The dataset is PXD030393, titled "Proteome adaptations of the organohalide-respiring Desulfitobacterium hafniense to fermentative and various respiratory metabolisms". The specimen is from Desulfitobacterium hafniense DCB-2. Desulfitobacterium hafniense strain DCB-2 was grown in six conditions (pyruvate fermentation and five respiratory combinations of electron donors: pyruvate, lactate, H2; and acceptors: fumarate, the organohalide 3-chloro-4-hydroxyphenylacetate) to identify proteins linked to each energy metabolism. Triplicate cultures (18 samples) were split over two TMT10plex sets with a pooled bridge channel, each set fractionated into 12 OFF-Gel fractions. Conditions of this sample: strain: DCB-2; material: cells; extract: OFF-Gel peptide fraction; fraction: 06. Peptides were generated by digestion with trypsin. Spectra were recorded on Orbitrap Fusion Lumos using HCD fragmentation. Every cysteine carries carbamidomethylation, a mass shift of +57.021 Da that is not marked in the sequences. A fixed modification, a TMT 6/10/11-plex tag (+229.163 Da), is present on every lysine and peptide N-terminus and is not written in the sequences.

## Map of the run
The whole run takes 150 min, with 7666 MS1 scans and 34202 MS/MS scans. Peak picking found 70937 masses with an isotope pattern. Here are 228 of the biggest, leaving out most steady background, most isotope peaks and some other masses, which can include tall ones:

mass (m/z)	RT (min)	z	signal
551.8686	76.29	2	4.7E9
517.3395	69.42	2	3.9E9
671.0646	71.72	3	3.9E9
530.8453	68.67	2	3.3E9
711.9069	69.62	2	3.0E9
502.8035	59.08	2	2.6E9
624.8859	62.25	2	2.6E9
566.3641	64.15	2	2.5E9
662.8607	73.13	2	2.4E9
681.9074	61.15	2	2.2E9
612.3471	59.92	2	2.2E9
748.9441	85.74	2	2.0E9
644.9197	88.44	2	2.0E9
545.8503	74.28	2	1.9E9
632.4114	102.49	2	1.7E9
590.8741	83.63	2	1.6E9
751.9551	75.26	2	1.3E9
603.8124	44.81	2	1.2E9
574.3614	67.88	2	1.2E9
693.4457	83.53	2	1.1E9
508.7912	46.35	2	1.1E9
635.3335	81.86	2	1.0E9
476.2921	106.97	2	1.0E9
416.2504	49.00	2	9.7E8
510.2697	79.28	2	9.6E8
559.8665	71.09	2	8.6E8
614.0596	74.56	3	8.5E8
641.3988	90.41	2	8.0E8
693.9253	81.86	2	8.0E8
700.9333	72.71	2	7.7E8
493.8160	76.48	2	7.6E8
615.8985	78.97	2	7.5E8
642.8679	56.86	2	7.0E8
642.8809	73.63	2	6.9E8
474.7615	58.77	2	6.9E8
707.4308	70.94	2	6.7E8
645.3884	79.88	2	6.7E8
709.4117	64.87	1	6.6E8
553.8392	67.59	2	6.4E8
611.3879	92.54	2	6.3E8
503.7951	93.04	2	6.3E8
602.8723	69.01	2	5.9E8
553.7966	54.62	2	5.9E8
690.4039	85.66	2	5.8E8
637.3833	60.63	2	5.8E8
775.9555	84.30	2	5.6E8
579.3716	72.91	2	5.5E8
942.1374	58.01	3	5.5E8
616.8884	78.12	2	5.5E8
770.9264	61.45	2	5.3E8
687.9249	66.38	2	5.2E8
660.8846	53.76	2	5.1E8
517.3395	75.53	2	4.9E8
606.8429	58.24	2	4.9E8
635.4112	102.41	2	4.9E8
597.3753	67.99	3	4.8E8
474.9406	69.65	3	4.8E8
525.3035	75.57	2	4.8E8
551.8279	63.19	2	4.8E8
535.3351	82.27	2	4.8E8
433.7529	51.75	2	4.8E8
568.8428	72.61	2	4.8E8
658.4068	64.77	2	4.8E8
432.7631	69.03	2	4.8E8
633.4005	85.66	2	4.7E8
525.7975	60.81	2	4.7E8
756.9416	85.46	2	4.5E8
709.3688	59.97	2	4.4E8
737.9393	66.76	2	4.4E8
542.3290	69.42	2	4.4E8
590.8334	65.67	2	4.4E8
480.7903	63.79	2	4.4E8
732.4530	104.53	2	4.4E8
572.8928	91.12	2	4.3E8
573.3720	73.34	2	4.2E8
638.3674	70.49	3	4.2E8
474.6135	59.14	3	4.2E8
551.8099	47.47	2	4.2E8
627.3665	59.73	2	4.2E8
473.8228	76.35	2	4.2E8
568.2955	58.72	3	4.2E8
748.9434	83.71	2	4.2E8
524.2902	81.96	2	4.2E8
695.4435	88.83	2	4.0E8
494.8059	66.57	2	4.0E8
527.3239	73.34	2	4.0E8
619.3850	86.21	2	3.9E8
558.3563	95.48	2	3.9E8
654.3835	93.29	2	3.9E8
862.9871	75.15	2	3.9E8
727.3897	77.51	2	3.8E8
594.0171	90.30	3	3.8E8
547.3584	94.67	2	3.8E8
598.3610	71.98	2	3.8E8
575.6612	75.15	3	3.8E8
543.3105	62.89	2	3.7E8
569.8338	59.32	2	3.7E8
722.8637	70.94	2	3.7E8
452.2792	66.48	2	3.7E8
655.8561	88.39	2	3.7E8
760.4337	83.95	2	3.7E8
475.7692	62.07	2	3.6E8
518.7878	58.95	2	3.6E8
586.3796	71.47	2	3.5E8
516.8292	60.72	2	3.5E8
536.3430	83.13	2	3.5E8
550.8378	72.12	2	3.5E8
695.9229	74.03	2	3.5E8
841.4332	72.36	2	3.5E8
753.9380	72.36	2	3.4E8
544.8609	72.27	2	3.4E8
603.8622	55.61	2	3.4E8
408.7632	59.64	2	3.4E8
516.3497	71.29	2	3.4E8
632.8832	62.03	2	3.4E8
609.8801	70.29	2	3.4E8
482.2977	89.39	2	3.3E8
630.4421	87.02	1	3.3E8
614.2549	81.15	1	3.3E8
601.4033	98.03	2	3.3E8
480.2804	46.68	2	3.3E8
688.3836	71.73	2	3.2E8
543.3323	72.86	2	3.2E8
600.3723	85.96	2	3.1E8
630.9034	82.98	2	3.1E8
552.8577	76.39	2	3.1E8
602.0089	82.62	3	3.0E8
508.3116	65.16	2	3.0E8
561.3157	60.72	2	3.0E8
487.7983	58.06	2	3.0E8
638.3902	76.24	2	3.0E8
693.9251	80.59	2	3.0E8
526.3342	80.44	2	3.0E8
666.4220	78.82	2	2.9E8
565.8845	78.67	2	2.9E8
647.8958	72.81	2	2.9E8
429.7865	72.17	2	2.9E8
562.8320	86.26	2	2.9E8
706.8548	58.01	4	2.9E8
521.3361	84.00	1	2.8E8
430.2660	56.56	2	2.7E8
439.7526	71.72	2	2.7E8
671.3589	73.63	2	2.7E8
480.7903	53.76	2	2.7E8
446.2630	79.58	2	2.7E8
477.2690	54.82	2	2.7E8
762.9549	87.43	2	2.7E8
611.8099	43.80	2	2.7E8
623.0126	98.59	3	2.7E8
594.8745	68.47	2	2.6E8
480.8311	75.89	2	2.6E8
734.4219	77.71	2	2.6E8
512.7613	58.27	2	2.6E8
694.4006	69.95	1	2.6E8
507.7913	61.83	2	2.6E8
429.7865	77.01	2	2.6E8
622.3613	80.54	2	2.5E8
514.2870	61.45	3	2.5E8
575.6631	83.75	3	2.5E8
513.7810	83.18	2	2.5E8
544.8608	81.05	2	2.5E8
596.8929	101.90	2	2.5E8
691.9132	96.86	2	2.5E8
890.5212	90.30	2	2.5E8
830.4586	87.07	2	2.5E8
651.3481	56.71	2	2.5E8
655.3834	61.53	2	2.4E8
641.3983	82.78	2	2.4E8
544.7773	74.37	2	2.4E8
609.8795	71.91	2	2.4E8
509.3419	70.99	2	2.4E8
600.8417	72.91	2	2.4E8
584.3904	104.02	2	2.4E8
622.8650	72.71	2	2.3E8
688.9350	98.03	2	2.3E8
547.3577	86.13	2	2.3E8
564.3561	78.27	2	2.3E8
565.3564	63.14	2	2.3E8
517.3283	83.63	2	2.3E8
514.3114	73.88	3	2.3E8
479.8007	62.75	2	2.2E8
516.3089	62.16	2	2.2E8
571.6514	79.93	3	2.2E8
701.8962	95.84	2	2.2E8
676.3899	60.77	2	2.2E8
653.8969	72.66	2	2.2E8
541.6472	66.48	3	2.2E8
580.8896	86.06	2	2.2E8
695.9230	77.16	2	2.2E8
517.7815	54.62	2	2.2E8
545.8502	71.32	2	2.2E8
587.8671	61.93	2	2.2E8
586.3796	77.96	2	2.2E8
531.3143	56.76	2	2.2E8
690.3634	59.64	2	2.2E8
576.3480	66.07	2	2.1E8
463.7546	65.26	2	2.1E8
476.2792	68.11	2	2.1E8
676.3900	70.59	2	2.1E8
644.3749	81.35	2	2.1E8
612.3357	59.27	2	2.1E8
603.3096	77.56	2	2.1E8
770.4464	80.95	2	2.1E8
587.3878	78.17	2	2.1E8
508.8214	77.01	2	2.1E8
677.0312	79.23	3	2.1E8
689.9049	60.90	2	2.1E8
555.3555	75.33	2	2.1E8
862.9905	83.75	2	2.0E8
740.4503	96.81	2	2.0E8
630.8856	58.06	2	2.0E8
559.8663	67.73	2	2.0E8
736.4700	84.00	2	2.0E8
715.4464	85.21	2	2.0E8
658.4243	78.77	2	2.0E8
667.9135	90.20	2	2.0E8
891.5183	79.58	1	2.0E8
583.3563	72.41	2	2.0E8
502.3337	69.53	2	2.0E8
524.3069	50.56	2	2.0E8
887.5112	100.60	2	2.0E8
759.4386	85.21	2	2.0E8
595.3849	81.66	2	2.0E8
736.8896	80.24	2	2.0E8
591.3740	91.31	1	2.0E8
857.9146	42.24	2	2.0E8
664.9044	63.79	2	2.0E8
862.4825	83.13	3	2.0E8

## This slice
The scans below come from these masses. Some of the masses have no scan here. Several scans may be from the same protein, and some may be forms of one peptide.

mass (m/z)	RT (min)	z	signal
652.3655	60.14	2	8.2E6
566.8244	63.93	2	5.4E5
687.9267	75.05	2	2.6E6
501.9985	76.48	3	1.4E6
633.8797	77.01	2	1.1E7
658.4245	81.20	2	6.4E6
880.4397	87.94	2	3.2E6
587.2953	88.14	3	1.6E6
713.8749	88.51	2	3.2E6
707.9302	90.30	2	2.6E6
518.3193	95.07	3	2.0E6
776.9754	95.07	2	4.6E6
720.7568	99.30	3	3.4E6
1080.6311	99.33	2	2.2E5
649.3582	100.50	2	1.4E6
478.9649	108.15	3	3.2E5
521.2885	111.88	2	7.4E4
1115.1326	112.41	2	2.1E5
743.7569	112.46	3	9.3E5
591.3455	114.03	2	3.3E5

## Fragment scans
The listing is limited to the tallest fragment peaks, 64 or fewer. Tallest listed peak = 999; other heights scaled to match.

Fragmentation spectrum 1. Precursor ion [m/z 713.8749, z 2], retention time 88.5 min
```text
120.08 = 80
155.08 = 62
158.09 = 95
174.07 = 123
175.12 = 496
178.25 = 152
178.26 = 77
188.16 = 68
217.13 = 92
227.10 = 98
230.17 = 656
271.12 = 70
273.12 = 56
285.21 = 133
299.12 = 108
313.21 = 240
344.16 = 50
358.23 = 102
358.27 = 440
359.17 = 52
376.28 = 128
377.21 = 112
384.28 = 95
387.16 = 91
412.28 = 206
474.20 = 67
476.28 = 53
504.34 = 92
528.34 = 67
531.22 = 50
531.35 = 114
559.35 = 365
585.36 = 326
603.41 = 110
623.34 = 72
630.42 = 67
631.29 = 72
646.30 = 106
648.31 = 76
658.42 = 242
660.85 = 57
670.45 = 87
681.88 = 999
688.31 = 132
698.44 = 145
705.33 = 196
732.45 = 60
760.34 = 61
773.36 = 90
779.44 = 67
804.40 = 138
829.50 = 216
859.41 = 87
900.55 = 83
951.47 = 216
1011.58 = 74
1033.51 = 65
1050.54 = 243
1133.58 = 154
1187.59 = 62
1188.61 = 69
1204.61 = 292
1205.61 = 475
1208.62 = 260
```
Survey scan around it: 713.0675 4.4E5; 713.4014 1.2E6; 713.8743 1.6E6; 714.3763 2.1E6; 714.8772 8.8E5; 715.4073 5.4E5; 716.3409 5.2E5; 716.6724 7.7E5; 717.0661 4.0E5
Putative peptide: M(ox)VFVGPFNDR
Estimated probability: 99%
Peak assignments:
m/z 120.08: imm(F)
m/z 158.09: y1-NH3
m/z 175.12: y1
m/z 230.17: cleaved tag
m/z 273.12: y2-NH3
m/z 359.17: int PFN
m/z 377.21: b1
m/z 387.16: y3-NH3
m/z 412.28: b2-CH4SO
m/z 474.20: int PFND
m/z 476.28: b2
m/z 559.35: b3-CH4SO
m/z 623.34: b3
m/z 631.29: y5-NH3
m/z 648.31: y5
m/z 658.42: b4-CH4SO
m/z 681.88: precursor-CH4SO²⁺
m/z 688.31: y6-NH3
m/z 705.33: y6
m/z 779.44: b5
m/z 804.40: y7
m/z 951.47: y8
m/z 1033.51: y9-NH3
m/z 1050.54: y9

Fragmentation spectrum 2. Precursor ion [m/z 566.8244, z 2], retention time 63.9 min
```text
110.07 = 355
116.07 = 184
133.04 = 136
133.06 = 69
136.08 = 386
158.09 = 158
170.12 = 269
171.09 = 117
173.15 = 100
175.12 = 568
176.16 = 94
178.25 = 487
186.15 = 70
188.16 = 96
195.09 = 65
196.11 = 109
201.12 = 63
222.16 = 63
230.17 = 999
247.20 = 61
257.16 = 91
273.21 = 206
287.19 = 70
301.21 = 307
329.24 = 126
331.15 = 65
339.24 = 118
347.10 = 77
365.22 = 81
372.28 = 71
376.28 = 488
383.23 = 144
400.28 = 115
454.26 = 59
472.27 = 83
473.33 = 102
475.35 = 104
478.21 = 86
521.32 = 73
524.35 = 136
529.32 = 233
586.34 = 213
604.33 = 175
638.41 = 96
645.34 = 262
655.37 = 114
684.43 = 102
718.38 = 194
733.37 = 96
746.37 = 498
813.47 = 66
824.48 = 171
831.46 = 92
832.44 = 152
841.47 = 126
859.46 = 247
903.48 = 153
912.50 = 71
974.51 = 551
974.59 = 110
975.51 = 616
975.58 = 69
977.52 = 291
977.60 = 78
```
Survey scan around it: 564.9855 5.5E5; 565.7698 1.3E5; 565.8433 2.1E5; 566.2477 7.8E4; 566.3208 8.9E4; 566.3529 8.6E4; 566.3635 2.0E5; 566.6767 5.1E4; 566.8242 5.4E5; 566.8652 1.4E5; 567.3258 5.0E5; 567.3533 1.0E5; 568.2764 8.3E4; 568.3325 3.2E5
Putative peptide: AVEGCIVR
Estimated probability: 99%
Peak assignments:
m/z 133.04: imm(C(cam))
m/z 158.09: y1-NH3
m/z 175.12: y1
m/z 230.17: cleaved tag
m/z 257.16: y2-NH3
m/z 273.21: a1
m/z 301.21: b1
m/z 331.15: int GCI
m/z 347.10: int EGC
m/z 372.28: a2
m/z 400.28: b2
m/z 529.32: b3
m/z 586.34: b4
m/z 604.33: y5
m/z 718.38: a5
m/z 733.37: y6
m/z 746.37: b5
m/z 831.46: a6
m/z 832.44: y7
m/z 859.46: b6

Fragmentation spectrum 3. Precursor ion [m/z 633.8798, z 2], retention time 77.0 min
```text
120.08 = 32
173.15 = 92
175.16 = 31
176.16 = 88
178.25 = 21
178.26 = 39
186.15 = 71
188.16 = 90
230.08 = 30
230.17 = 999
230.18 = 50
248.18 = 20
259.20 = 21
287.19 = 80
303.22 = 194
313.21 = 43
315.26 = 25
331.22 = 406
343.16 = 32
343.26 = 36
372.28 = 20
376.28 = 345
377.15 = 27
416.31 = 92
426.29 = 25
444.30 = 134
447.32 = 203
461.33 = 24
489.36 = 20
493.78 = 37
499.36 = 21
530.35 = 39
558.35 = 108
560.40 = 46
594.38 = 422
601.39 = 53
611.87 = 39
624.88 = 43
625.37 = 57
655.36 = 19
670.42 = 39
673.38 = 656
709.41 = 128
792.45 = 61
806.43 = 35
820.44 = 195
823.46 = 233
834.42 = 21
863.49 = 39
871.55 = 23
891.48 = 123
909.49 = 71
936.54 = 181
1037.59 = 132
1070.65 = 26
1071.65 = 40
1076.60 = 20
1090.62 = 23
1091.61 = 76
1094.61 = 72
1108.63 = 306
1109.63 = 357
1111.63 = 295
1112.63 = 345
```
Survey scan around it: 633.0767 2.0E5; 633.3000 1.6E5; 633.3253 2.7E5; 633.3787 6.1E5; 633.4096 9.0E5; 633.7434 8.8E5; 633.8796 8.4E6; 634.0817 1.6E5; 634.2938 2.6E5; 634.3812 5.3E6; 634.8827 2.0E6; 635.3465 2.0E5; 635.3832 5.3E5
Putative peptide: TINDFAK
Estimated probability: 99%
Peak assignments:
m/z 120.08: imm(F)
m/z 230.08: int ND
m/z 230.17: cleaved tag
m/z 303.22: a1
m/z 331.22: b1
m/z 343.16: int IND
m/z 376.28: y1
m/z 377.15: int NDF
m/z 416.31: a2
m/z 426.29: b2-H2O
m/z 444.30: b2
m/z 447.32: y2
m/z 530.35: a3
m/z 558.35: b3
m/z 594.38: y3
m/z 624.88: precursor-H2O²⁺
m/z 625.37: precursor-NH3²⁺
m/z 655.36: b4-H2O
m/z 673.38: b4
m/z 709.41: y4
m/z 792.45: a5
m/z 806.43: y5-NH3
m/z 820.44: b5
m/z 823.46: y5
m/z 863.49: a6
m/z 891.48: b6
m/z 936.54: y6

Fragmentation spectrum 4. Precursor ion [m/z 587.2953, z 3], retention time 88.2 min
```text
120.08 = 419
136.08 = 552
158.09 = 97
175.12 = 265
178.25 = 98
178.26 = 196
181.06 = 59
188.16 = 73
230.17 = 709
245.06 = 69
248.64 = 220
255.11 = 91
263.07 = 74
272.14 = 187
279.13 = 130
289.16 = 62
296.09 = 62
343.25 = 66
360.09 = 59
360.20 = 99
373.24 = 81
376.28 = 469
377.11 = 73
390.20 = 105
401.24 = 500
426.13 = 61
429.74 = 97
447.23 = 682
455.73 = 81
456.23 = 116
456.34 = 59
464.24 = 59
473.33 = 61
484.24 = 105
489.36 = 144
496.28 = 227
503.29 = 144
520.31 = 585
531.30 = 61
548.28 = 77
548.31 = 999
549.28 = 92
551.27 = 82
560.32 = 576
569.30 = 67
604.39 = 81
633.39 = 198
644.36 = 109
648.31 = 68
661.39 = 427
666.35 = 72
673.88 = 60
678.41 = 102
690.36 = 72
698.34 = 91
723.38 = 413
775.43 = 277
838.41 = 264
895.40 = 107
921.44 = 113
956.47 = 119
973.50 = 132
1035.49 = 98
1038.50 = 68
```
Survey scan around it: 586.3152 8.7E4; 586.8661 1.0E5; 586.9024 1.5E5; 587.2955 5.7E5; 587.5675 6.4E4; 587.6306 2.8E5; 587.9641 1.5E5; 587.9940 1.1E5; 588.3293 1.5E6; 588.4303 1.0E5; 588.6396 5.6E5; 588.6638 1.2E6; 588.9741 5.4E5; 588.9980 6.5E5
Putative peptide: GNFLNM(ox)DYLSANR
Estimated probability: 99%
Peak assignments:
m/z 120.08: imm(F)
m/z 136.08: imm(Y)
m/z 158.09: y1-NH3
m/z 175.12: y1
m/z 230.17: cleaved tag
m/z 263.07: int M(ox)D
m/z 272.14: y2-NH3
m/z 289.16: y2
m/z 360.20: y3
m/z 373.24: a2
m/z 377.11: int NM(ox)D
m/z 401.24: b2
m/z 426.13: int M(ox)DY
m/z 447.23: y4
m/z 520.31: a3
m/z 548.31: b3
m/z 560.32: y5
m/z 633.39: a4
m/z 644.36: b4-NH3
m/z 661.39: b4
m/z 723.38: y6
m/z 775.43: b5
m/z 838.41: y7
m/z 921.44: y8-CH4SO
m/z 973.50: b7-CH4SO
m/z 1035.49: y9-CH4SO

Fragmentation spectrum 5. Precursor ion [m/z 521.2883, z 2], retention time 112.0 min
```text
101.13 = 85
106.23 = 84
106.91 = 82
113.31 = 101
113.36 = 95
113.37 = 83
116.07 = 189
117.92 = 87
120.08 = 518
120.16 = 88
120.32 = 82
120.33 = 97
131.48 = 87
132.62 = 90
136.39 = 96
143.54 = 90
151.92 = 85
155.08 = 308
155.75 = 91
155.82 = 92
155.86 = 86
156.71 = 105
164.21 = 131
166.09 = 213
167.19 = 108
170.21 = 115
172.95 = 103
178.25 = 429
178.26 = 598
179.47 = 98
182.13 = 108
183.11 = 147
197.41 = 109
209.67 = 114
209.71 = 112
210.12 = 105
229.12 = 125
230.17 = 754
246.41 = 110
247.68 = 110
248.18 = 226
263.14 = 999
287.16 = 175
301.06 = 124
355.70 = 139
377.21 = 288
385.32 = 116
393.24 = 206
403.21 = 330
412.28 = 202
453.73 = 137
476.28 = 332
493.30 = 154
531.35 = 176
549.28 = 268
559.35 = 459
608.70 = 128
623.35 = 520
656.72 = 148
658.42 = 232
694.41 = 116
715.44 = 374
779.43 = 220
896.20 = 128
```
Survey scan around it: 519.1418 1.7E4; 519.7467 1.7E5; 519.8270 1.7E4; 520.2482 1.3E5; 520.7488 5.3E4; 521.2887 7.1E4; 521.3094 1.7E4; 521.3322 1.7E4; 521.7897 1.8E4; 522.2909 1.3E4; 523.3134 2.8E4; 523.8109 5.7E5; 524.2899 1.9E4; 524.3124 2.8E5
Relative to scan 1, this peptide measures about 385.17 Da lighter. Recurring here: scan 1's b1, b2, b3 and b5. Shifted by that mass: scan 1's y5 to 263.14 (y2 here).
Putative peptide: M(ox)VFVGPF
Estimated probability: 98%
Peak assignments:
m/z 120.08: imm(F)
m/z 166.09: y1
m/z 230.17: cleaved tag
m/z 263.14: y2
m/z 377.21: b1
m/z 412.28: b2-CH4SO
m/z 476.28: b2
m/z 559.35: b3-CH4SO
m/z 623.35: b3
m/z 658.42: b4-CH4SO
m/z 715.44: b5-CH4SO
m/z 779.43: b5

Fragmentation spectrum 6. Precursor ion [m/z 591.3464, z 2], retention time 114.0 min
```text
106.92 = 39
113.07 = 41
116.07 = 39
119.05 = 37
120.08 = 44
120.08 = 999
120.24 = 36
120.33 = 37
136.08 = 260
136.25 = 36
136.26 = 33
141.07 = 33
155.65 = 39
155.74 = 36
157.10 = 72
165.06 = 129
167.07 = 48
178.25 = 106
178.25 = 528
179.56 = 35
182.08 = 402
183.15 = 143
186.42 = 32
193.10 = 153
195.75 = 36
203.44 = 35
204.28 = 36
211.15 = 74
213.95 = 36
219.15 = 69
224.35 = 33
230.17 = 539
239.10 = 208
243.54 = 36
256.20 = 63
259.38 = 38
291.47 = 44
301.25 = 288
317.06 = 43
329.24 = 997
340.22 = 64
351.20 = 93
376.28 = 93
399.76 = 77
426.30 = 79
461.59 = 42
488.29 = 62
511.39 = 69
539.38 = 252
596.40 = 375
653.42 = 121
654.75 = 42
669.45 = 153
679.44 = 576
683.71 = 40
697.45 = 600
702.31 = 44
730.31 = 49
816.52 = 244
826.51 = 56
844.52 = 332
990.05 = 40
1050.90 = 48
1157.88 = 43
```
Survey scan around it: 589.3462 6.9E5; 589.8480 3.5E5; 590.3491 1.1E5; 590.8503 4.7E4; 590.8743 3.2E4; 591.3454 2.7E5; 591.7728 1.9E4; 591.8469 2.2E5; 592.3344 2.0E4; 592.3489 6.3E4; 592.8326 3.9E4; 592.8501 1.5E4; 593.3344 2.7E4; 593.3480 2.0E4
Putative peptide: VPIGTFVGY
Estimated probability: 99%
Peak assignments:
m/z 120.08: imm(F)
m/z 136.08: imm(Y)
m/z 157.10: int VG
m/z 182.08: y1
m/z 183.15: int PI-CO
m/z 211.15: int PI
m/z 230.17: cleaved tag
m/z 239.10: y2
m/z 301.25: a1
m/z 329.24: b1
m/z 426.30: b2
m/z 511.39: a3
m/z 539.38: b3
m/z 596.40: b4
m/z 669.45: a5
m/z 679.44: b5-H2O
m/z 697.45: b5
m/z 816.52: a6
m/z 826.51: b6-H2O
m/z 844.52: b6

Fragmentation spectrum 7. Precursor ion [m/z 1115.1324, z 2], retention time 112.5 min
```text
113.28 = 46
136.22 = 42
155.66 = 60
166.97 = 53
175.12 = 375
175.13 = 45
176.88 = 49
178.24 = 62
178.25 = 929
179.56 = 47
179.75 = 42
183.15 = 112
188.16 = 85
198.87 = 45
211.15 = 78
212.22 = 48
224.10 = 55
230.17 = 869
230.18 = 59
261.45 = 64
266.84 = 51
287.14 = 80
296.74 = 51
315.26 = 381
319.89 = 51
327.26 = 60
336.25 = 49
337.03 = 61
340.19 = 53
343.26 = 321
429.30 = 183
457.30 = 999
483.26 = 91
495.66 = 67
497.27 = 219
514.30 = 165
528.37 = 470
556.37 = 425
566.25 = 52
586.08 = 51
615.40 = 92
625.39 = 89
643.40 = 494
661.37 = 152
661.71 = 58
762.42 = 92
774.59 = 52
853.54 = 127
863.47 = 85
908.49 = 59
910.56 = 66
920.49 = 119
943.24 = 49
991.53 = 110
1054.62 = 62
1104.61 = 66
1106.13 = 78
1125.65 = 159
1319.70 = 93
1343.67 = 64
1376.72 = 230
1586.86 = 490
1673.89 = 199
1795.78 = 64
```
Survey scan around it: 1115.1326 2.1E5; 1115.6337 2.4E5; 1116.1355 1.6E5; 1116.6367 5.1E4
Putative peptide: LNVSPLGSGALAGTTFPLER
Estimated probability: 99%
Peak assignments:
m/z 175.12: y1
m/z 183.15: int PL-CO
m/z 211.15: int PL
m/z 230.17: cleaved tag
m/z 287.14: y2-NH3
m/z 315.26: a1
m/z 340.19: int PLE
m/z 343.26: b1
m/z 429.30: a2
m/z 457.30: b2
m/z 483.26: int PLGSGA
m/z 497.27: y4-NH3
m/z 514.30: y4
m/z 528.37: a3
m/z 556.37: b3
m/z 615.40: a4
m/z 625.39: b4-H2O
m/z 643.40: b4
m/z 661.37: y5
m/z 762.42: y6
m/z 853.54: b6
m/z 863.47: y7
m/z 910.56: b7
m/z 920.49: y8
m/z 991.53: y9
m/z 1054.62: b9
m/z 1104.61: y10
m/z 1106.13: precursor-H2O²⁺
m/z 1125.65: b10
m/z 1319.70: y13
m/z 1376.72: y14
m/z 1586.86: y16
m/z 1673.89: y17

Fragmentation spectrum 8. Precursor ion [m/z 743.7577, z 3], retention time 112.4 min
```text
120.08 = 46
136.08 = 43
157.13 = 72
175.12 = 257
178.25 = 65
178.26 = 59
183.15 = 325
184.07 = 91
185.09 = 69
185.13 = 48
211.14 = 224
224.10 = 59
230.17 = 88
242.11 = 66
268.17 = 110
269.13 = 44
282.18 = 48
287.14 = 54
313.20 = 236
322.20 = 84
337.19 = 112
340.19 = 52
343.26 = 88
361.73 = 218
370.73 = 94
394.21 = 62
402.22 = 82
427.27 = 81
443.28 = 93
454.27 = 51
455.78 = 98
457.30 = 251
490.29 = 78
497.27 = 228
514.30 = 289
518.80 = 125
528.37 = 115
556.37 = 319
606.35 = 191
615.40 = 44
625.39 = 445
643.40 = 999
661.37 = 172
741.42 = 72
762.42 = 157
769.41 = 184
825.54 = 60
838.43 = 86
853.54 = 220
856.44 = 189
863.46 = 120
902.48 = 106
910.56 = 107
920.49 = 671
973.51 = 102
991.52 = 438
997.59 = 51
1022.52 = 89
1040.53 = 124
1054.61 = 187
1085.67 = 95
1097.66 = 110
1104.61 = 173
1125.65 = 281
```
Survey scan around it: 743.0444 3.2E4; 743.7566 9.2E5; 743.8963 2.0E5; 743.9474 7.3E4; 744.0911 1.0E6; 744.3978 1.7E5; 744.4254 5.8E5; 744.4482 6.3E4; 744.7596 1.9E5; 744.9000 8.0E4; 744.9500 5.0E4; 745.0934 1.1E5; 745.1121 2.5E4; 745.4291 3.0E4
Same neutral mass as scan 7, in a different charge state and at about the same time. Recurring here: scan 7's y1, y4, y5, y6, y7, y8, y9 and y10.
Putative peptide: LNVSPLGSGALAGTTFPLER
Estimated probability: 99%
Peak assignments:
m/z 120.08: imm(F)
m/z 157.13: int AL-CO
m/z 175.12: y1
m/z 183.15: int PL-CO
m/z 185.09: int SP
m/z 185.13: int AL
m/z 211.14: int PL
m/z 230.17: cleaved tag
m/z 268.17: int PLG
m/z 287.14: y2-NH3
m/z 340.19: int PLE
m/z 343.26: b1
m/z 457.30: b2
m/z 497.27: y4-NH3
m/z 514.30: y4
m/z 528.37: a3
m/z 556.37: b3
m/z 615.40: a4
m/z 625.39: b4-H2O
m/z 643.40: b4
m/z 661.37: y5
m/z 762.42: y6
m/z 825.54: a6
m/z 853.54: b6
m/z 863.46: y7
m/z 902.48: y8-H2O
m/z 910.56: b7
m/z 920.49: y8
m/z 973.51: y9-H2O
m/z 991.52: y9
m/z 997.59: b8
m/z 1054.61: b9
m/z 1097.66: a10
m/z 1104.61: y10
m/z 1125.65: b10

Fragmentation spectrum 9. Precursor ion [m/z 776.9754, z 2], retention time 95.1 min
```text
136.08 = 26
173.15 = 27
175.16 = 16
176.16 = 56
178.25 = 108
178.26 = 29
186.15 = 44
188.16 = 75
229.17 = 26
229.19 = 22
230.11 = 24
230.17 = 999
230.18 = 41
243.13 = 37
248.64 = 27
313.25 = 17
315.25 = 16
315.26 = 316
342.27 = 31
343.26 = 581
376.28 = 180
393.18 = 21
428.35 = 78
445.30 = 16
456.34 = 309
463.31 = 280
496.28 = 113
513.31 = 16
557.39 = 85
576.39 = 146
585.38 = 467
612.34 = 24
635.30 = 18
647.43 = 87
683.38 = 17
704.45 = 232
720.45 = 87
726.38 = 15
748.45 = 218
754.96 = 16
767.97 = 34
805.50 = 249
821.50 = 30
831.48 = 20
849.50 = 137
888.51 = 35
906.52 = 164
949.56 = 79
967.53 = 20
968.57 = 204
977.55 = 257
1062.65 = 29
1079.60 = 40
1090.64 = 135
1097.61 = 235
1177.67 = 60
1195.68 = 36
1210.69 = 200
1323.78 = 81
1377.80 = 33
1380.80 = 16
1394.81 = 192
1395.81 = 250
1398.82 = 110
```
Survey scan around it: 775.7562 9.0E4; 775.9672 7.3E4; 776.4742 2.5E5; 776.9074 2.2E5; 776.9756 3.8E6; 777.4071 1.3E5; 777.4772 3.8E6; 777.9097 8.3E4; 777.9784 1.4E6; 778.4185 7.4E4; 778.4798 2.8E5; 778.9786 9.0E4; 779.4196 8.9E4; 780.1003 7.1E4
Putative peptide: LIEYTGALSK
Estimated probability: 99%
Peak assignments:
m/z 136.08: imm(Y)
m/z 230.11: int TGA
m/z 230.17: cleaved tag
m/z 243.13: int IE
m/z 315.26: a1
m/z 343.26: b1
m/z 376.28: y1
m/z 393.18: int YTGA
m/z 428.35: a2
m/z 445.30: y2-H2O
m/z 456.34: b2
m/z 463.31: y2
m/z 557.39: a3
m/z 576.39: y3
m/z 585.38: b3
m/z 647.43: y4
m/z 704.45: y5
m/z 720.45: a4
m/z 748.45: b4
m/z 767.97: precursor-H2O²⁺
m/z 805.50: y6
m/z 821.50: a5
m/z 831.48: b5-H2O
m/z 849.50: b5
m/z 888.51: b6-H2O
m/z 906.52: b6
m/z 949.56: a7
m/z 968.57: y7
m/z 977.55: b7
m/z 1062.65: a8
m/z 1079.60: y8-H2O
m/z 1090.64: b8
m/z 1097.61: y8
m/z 1177.67: b9
m/z 1210.69: y9

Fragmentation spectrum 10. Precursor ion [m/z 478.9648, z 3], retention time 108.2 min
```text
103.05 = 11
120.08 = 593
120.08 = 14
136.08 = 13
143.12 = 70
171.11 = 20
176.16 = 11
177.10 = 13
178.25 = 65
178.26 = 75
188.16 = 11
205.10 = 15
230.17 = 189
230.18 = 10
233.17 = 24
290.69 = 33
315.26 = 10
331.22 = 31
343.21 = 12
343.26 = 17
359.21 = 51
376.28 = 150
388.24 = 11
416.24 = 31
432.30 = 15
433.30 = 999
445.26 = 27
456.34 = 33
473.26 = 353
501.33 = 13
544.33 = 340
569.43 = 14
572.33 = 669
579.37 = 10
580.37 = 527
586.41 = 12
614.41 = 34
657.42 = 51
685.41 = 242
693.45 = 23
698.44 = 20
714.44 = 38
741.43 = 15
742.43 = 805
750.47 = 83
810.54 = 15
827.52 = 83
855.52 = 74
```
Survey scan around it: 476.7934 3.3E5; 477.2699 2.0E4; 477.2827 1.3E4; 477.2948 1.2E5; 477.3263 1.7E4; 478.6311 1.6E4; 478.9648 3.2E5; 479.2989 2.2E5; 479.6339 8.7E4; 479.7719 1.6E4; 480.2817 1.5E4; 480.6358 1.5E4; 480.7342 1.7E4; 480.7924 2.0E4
Putative peptide: EGGVLGLFGK
Estimated probability: 99%
Peak assignments:
m/z 120.08: imm(F)
m/z 143.12: int LG-CO
m/z 171.11: int LG
m/z 177.10: int FG-CO
m/z 205.10: int FG
m/z 230.17: cleaved tag
m/z 290.69: y3²⁺
m/z 331.22: a1
m/z 359.21: b1
m/z 376.28: y1
m/z 388.24: a2
m/z 416.24: b2
m/z 433.30: y2
m/z 445.26: a3
m/z 473.26: b3
m/z 544.33: a4
m/z 572.33: b4
m/z 580.37: y3
m/z 657.42: a5
m/z 685.41: b5
m/z 693.45: y4
m/z 714.44: a6
m/z 742.43: b6
m/z 750.47: y5
m/z 827.52: a7
m/z 855.52: b7

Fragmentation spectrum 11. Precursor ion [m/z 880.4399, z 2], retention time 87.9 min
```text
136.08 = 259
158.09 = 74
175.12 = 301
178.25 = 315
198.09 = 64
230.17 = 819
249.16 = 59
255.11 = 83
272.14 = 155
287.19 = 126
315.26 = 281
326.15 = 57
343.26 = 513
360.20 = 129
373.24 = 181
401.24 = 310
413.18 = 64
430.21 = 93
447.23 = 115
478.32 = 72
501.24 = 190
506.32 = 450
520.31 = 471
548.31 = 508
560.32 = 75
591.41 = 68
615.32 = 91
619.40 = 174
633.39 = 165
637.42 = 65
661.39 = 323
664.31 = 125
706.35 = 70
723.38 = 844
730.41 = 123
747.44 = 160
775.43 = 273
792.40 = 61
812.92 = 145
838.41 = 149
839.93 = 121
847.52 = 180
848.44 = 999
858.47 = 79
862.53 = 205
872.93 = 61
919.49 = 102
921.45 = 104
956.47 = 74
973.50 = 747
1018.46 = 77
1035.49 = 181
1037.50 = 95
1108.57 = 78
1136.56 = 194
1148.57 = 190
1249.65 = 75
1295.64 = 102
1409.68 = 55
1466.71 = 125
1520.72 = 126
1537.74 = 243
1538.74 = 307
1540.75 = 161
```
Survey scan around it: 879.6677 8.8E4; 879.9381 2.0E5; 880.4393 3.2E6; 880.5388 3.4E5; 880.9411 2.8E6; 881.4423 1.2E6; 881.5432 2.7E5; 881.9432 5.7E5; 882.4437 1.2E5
The same neutral mass as scan 4, at another charge and at about the same time. Shared peaks include that scan's b4, b5, y1, y3, y4, y5, y6 and y7.
Putative peptide: GNFLNM(ox)DYLSANR
Estimated probability: 99%
Peak assignments:
m/z 136.08: imm(Y)
m/z 158.09: y1-NH3
m/z 175.12: y1
m/z 230.17: cleaved tag
m/z 272.14: y2-NH3
m/z 287.19: b1
m/z 360.20: y3
m/z 373.24: a2
m/z 401.24: b2
m/z 430.21: y4-NH3
m/z 447.23: y4
m/z 520.31: a3
m/z 548.31: b3
m/z 560.32: y5
m/z 633.39: a4
m/z 661.39: b4
m/z 706.35: y6-NH3
m/z 723.38: y6
m/z 747.44: a5
m/z 775.43: b5
m/z 838.41: y7
m/z 848.44: precursor-CH4SO²⁺
m/z 858.47: b6-CH4SO
m/z 921.45: y8-CH4SO
m/z 973.50: b7-CH4SO
m/z 1035.49: y9-CH4SO
m/z 1037.50: b7
m/z 1136.56: b8-CH4SO
m/z 1148.57: y10-CH4SO
m/z 1249.65: b9-CH4SO
m/z 1295.64: b9-H2O
m/z 1409.68: y12-CH4SO

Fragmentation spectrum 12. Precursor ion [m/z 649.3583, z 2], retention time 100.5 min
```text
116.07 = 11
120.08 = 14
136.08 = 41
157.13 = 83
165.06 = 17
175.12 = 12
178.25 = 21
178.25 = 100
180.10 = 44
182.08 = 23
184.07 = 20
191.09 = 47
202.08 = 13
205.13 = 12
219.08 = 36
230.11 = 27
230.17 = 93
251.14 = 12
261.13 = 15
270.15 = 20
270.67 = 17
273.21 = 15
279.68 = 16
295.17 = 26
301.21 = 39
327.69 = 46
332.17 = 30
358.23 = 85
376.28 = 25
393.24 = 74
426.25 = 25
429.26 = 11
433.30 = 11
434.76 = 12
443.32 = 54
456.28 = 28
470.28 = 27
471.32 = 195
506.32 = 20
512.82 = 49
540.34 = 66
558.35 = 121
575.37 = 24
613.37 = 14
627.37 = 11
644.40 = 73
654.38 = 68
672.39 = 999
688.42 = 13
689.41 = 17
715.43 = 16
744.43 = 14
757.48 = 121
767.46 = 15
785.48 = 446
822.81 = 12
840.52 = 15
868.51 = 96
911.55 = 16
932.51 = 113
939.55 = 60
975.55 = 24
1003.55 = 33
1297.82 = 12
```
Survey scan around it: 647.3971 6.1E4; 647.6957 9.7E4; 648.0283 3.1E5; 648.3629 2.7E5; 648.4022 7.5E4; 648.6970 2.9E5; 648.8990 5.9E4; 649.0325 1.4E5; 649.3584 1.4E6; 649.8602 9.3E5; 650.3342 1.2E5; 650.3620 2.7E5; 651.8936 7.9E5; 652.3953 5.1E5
Putative peptide: AGISNLM(ox)AIY
Estimated probability: 99%
Peak assignments:
m/z 136.08: imm(Y)
m/z 182.08: y1
m/z 184.07: int SN-H2O
m/z 191.09: int M(ox)A-CO
m/z 202.08: int SN
m/z 219.08: int M(ox)A
m/z 230.17: cleaved tag
m/z 261.13: int LM(ox)
m/z 273.21: a1
m/z 295.17: y2
m/z 301.21: b1
m/z 332.17: int LM(ox)A
m/z 358.23: b2
m/z 443.32: a3
m/z 471.32: b3
m/z 540.34: b4-H2O
m/z 558.35: b4
m/z 644.40: a5
m/z 654.38: b5-H2O
m/z 672.39: b5
m/z 757.48: a6
m/z 767.46: b6-H2O
m/z 785.48: b6
m/z 868.51: b7-CH4SO
m/z 932.51: b7
m/z 939.55: b8-CH4SO
m/z 975.55: a8
m/z 1003.55: b8

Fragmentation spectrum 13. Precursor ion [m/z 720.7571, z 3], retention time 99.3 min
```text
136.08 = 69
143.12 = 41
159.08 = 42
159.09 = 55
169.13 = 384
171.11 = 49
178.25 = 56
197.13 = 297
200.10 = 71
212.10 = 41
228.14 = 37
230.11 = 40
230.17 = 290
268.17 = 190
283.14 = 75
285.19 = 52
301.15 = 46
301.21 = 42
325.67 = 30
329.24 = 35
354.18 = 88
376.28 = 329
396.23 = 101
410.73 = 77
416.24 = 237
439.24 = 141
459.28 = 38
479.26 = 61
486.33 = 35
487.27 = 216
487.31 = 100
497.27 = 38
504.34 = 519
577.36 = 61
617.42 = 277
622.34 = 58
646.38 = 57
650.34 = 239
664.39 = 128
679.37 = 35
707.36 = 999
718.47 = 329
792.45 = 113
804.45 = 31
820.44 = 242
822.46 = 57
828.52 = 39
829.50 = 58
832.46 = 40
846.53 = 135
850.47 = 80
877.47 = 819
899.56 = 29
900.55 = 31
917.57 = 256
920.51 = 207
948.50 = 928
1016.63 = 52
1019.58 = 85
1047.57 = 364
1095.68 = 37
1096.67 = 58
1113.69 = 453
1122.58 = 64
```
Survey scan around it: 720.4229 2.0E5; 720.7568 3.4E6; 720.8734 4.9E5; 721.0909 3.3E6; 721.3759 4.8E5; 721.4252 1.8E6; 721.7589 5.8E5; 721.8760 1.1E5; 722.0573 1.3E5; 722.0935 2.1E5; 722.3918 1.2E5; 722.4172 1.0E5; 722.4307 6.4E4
Putative peptide: ADAYGLGAVPVAQTLQK
Estimated probability: 99%
Peak assignments:
m/z 136.08: imm(Y)
m/z 143.12: int GL-CO
m/z 169.13: int VP-CO
m/z 171.11: int GL
m/z 197.13: int VP
m/z 200.10: int AQ
m/z 212.10: int QT-H2O
m/z 228.14: int GLG
m/z 230.11: int QT
m/z 230.17: cleaved tag
m/z 268.17: int AVP
m/z 283.14: int AQT-H2O
m/z 301.15: int AQT
m/z 301.21: b1
m/z 376.28: y1
m/z 396.23: int PVAQ
m/z 416.24: b2
m/z 486.33: y2-H2O
m/z 487.27: b3
m/z 487.31: y2-NH3
m/z 497.27: int PVAQT
m/z 504.34: y2
m/z 617.42: y3
m/z 622.34: a4
m/z 650.34: b4
m/z 679.37: a5
m/z 707.36: b5
m/z 718.47: y4
m/z 792.45: a6
m/z 820.44: b6
m/z 828.52: y5-H2O
m/z 829.50: y5-NH3
m/z 846.53: y5
m/z 877.47: b7
m/z 899.56: y6-H2O
m/z 900.55: y6-NH3
m/z 917.57: y6
m/z 920.51: a8
m/z 948.50: b8
m/z 1016.63: y7
m/z 1019.58: a9
m/z 1047.57: b9
m/z 1095.68: y8-H2O
m/z 1096.67: y8-NH3
m/z 1113.69: y8

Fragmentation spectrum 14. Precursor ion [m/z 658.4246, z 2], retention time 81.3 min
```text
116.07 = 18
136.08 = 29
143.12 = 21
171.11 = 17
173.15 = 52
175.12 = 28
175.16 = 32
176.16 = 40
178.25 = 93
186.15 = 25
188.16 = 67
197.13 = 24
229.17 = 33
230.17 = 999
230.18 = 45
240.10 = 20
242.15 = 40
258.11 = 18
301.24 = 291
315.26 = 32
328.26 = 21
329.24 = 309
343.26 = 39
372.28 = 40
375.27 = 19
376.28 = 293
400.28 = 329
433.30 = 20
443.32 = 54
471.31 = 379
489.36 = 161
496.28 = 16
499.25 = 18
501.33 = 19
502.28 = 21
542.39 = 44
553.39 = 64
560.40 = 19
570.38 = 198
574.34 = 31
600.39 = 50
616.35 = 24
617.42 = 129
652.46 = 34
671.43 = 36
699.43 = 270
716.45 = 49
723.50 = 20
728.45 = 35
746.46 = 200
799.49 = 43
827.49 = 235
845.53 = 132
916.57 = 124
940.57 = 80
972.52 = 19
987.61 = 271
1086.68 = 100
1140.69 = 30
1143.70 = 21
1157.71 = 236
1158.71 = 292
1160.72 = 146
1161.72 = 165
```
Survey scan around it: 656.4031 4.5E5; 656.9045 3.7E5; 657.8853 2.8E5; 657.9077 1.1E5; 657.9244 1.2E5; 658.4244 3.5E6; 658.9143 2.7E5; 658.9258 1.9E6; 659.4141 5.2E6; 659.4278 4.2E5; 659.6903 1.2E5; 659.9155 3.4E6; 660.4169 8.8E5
Putative peptide: VAAVEQLK
Estimated probability: 99%
Peak assignments:
m/z 143.12: int AV-CO
m/z 171.11: int AV
m/z 230.17: cleaved tag
m/z 240.10: int EQ-H2O
m/z 242.15: int QL
m/z 258.11: int EQ
m/z 301.24: a1
m/z 329.24: b1
m/z 372.28: a2
m/z 376.28: y1
m/z 400.28: b2
m/z 443.32: a3
m/z 471.31: b3
m/z 489.36: y2
m/z 542.39: a4
m/z 570.38: b4
m/z 600.39: y3-NH3
m/z 617.42: y3
m/z 671.43: a5
m/z 699.43: b5
m/z 728.45: y4-H2O
m/z 746.46: y4
m/z 799.49: a6
m/z 827.49: b6
m/z 845.53: y5
m/z 916.57: y6
m/z 940.57: b7
m/z 987.61: y7

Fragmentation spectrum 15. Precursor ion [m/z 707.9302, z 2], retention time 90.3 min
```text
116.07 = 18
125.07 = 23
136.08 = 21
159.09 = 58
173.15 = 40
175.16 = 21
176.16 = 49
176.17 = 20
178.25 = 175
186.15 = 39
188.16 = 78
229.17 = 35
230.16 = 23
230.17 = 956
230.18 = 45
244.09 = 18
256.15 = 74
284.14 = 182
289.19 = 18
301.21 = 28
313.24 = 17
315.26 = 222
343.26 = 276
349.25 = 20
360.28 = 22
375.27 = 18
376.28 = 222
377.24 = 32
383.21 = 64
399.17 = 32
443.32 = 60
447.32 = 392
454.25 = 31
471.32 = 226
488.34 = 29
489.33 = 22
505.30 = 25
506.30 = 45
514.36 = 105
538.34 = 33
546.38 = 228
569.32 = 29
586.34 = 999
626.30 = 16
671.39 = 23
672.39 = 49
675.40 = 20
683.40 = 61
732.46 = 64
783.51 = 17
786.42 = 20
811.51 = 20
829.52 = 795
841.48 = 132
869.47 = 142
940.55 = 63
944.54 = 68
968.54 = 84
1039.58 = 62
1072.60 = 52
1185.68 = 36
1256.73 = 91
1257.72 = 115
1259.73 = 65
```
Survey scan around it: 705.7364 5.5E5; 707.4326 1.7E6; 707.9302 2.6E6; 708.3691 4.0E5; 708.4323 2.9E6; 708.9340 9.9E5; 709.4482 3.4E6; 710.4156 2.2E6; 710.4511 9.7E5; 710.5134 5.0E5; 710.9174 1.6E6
Putative peptide: LQDPWVAK
Estimated probability: 99%
Peak assignments:
m/z 159.09: imm(W)
m/z 230.17: cleaved tag
m/z 244.09: int QD
m/z 256.15: int PW-CO
m/z 284.14: int PW
m/z 315.26: a1
m/z 343.26: b1
m/z 376.28: y1
m/z 383.21: int PWV
m/z 399.17: int DPW
m/z 443.32: a2
m/z 447.32: y2
m/z 454.25: int PWVA
m/z 471.32: b2
m/z 546.38: y3
m/z 569.32: b3-NH3
m/z 586.34: b3
m/z 683.40: b4
m/z 732.46: y4
m/z 829.52: y5
m/z 841.48: a5
m/z 869.47: b5
m/z 940.55: a6
m/z 944.54: y6
m/z 968.54: b6
m/z 1039.58: b7
m/z 1072.60: y7

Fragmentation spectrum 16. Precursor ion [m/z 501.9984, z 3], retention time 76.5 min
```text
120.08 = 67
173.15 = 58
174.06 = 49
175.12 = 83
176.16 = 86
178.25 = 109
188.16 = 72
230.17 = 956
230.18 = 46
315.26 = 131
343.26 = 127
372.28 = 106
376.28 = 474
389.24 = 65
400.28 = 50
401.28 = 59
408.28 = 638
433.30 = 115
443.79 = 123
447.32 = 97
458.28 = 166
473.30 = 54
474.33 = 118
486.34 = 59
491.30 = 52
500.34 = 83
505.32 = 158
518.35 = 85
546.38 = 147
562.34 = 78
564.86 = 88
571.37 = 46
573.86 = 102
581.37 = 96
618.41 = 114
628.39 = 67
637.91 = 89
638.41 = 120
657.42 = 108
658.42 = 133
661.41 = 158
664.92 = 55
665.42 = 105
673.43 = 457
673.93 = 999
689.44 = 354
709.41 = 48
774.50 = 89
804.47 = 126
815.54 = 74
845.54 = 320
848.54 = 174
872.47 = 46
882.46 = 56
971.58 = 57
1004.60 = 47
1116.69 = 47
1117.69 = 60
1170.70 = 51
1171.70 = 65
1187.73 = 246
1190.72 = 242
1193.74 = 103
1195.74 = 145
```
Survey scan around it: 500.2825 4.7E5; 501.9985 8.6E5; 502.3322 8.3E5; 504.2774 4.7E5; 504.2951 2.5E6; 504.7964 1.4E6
Putative peptide: LKDALEK
Estimated probability: 90%
Next best: IKDALEK (confidence 5%)
Mass alone cannot separate the I and L versions.
Peak assignments (first sequence):
m/z 230.17: cleaved tag
m/z 315.26: a1
m/z 343.26: b1
m/z 376.28: y1
m/z 408.28: b3²⁺
m/z 443.79: b4²⁺
m/z 500.34: b5²⁺
m/z 505.32: y2
m/z 564.86: b6²⁺
m/z 581.37: y6²⁺
m/z 618.41: y3
m/z 657.42: int KDAL
m/z 689.44: y4
m/z 804.47: y5
m/z 815.54: b3

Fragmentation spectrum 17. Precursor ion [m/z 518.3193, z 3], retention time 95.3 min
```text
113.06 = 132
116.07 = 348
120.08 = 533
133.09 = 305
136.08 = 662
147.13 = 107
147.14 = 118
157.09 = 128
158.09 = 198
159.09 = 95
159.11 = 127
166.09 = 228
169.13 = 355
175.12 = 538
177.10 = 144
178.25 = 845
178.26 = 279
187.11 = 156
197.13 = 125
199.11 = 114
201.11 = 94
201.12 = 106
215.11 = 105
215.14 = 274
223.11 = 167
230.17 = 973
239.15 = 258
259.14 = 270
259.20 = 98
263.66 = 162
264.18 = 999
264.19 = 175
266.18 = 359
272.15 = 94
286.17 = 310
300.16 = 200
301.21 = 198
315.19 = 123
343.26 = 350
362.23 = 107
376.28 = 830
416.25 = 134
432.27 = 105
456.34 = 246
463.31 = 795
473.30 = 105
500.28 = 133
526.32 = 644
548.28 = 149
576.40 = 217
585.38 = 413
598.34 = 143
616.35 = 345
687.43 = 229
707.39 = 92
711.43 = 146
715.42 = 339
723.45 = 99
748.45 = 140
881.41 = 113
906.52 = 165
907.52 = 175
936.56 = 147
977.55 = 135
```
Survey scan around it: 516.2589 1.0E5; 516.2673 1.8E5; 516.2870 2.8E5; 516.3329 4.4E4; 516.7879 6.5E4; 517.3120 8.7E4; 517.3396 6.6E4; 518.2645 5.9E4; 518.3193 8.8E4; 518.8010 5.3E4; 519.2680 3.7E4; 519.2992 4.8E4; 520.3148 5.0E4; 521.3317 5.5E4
Same neutral mass as scan 9, at another charge and at about the same time. Shared peaks include scan 9's b2, b3, b4, b6, b7, y1, y2 and y3.
Putative peptide: LIEYTGALSK
Estimated probability: 99%
Peak assignments:
m/z 136.08: imm(Y)
m/z 230.17: cleaved tag
m/z 343.26: b1
m/z 376.28: y1
m/z 456.34: b2
m/z 463.31: y2
m/z 576.40: y3
m/z 585.38: b3
m/z 687.43: y5-NH3
m/z 748.45: b4
m/z 906.52: b6
m/z 907.52: b6 isotope
m/z 977.55: b7

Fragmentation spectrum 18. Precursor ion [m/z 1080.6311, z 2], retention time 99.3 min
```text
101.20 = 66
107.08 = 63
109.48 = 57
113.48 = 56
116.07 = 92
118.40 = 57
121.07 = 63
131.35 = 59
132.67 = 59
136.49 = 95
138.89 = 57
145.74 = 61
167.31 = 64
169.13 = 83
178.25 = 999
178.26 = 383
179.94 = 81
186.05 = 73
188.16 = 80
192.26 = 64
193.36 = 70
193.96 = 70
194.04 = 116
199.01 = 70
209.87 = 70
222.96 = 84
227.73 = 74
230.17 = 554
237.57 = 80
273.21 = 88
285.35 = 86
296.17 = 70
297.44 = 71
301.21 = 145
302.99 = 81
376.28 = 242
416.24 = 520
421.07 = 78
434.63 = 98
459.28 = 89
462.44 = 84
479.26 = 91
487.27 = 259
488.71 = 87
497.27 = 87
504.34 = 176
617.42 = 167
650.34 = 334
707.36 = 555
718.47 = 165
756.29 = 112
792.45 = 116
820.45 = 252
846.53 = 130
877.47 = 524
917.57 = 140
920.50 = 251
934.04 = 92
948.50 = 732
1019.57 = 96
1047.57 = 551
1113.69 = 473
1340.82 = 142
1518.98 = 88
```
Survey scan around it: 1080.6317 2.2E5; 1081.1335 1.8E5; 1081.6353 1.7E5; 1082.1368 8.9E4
Same neutral mass as scan 13, at another charge and at about the same time. Recurring here: that scan's b9, y1, y2, y3, y4, y5, y6 and y8.
Putative peptide: ADAYGLGAVPVAQTLQK
Estimated probability: 99%
Peak assignments:
m/z 230.17: cleaved tag
m/z 273.21: a1
m/z 301.21: b1
m/z 376.28: y1
m/z 416.24: b2
m/z 459.28: a3
m/z 487.27: b3
m/z 497.27: int PVAQT
m/z 504.34: y2
m/z 617.42: y3
m/z 650.34: b4
m/z 707.36: b5
m/z 718.47: y4
m/z 792.45: a6
m/z 820.45: b6
m/z 846.53: y5
m/z 877.47: b7
m/z 917.57: y6
m/z 920.50: a8
m/z 948.50: b8
m/z 1047.57: b9
m/z 1113.69: y8
m/z 1340.82: y11

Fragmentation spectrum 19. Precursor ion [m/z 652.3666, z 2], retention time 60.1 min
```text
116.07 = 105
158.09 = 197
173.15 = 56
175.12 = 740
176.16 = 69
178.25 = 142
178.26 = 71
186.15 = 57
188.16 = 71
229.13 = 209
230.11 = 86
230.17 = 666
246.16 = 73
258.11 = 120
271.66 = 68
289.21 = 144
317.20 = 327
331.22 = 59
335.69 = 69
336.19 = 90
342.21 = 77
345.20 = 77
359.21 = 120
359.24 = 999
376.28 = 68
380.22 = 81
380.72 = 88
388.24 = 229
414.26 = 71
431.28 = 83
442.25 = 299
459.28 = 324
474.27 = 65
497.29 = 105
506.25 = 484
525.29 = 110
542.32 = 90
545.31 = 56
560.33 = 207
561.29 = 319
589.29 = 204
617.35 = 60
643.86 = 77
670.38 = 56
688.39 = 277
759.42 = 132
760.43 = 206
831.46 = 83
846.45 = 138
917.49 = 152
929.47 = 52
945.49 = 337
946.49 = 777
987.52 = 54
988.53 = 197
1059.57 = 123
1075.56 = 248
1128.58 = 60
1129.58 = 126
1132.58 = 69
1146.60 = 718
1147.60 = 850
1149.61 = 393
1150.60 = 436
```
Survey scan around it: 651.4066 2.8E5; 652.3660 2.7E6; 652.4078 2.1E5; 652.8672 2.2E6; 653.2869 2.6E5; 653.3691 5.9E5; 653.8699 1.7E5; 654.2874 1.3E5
Putative peptide: SAATQAADLAR
Estimated probability: 99%
Peak assignments:
m/z 158.09: y1-NH3
m/z 175.12: y1
m/z 229.13: y2-NH3
m/z 230.17: cleaved tag
m/z 246.16: y2
m/z 258.11: int AAD
m/z 289.21: a1
m/z 317.20: b1
m/z 342.21: y3-NH3
m/z 359.24: y3
m/z 388.24: b2
m/z 431.28: a3
m/z 459.28: b3
m/z 474.27: y4
m/z 542.32: b4-H2O
m/z 545.31: y5
m/z 560.33: b4
m/z 670.38: b5-H2O
m/z 688.39: b5
m/z 759.42: b6
m/z 917.49: a8
m/z 945.49: b8
m/z 987.52: y10

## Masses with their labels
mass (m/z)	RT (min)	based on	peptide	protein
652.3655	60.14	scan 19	SAATQAADLAR	Flagellar biosynthesis protein FlhF (B8FTQ0)
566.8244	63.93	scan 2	AVEGCIVR	N(6)-L-threonylcarbamoyladenine synthase (B8FQ60)
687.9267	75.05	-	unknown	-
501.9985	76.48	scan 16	LKDALEK	lepA
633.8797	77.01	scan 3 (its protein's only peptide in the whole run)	TINDFAK	Metal-sensitive transcriptional repressor (B8FY65) (rests on one peptide)
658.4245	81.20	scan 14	VAAVEQLK	Flagellar biosynthesis protein FlhF (B8FTQ0)
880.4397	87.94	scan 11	GNFLNM(ox)DYLSANR	lepA
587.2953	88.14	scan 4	GNFLNM(ox)DYLSANR	lepA
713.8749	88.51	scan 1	M(ox)VFVGPFNDR	Glycosyl transferase group 1 (B8FWJ9)
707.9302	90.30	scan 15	LQDPWVAK	Alanine racemase (B8FZ85)
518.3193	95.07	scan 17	LIEYTGALSK	lepA
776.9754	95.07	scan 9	LIEYTGALSK	lepA
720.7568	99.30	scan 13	ADAYGLGAVPVAQTLQK	Alanine racemase (B8FZ85)
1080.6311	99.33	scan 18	ADAYGLGAVPVAQTLQK	Alanine racemase (B8FZ85)
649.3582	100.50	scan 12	AGISNLM(ox)AIY	trpS
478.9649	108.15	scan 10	EGGVLGLFGK	Flagellar biosynthesis protein FlhF (B8FTQ0)
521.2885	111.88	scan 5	M(ox)VFVGPF	Glycosyl transferase group 1 (B8FWJ9)
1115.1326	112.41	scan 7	LNVSPLGSGALAGTTFPLER	argH
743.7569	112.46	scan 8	LNVSPLGSGALAGTTFPLER	argH
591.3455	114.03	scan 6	VPIGTFVGY	Alanine racemase (B8FZ85)

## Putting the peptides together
- Scans 1 and 5: 2 peptides of Glycosyl transferase group 1 (Dhaf_4496, B8FWJ9). These scans cover residues 219-228 of its 374 residues.
- Scans 4, 9, 11, 16 and 17: 3 peptides of Elongation factor 4 (lepA, B8FUP2). These scans cover residues 28-37, 314-320 and 431-443 of its 601 residues.
- Scans 6, 13, 15 and 18: 3 peptides of Alanine racemase (Dhaf_4842, B8FZ85). These scans cover residues 36-52, 238-245 and 254-262 of its 394 residues.
- Scans 10, 14 and 19: 3 peptides of Flagellar biosynthesis protein FlhF (Dhaf_4133, B8FTQ0). These scans cover residues 36-45, 258-265 and 332-342 of its 412 residues.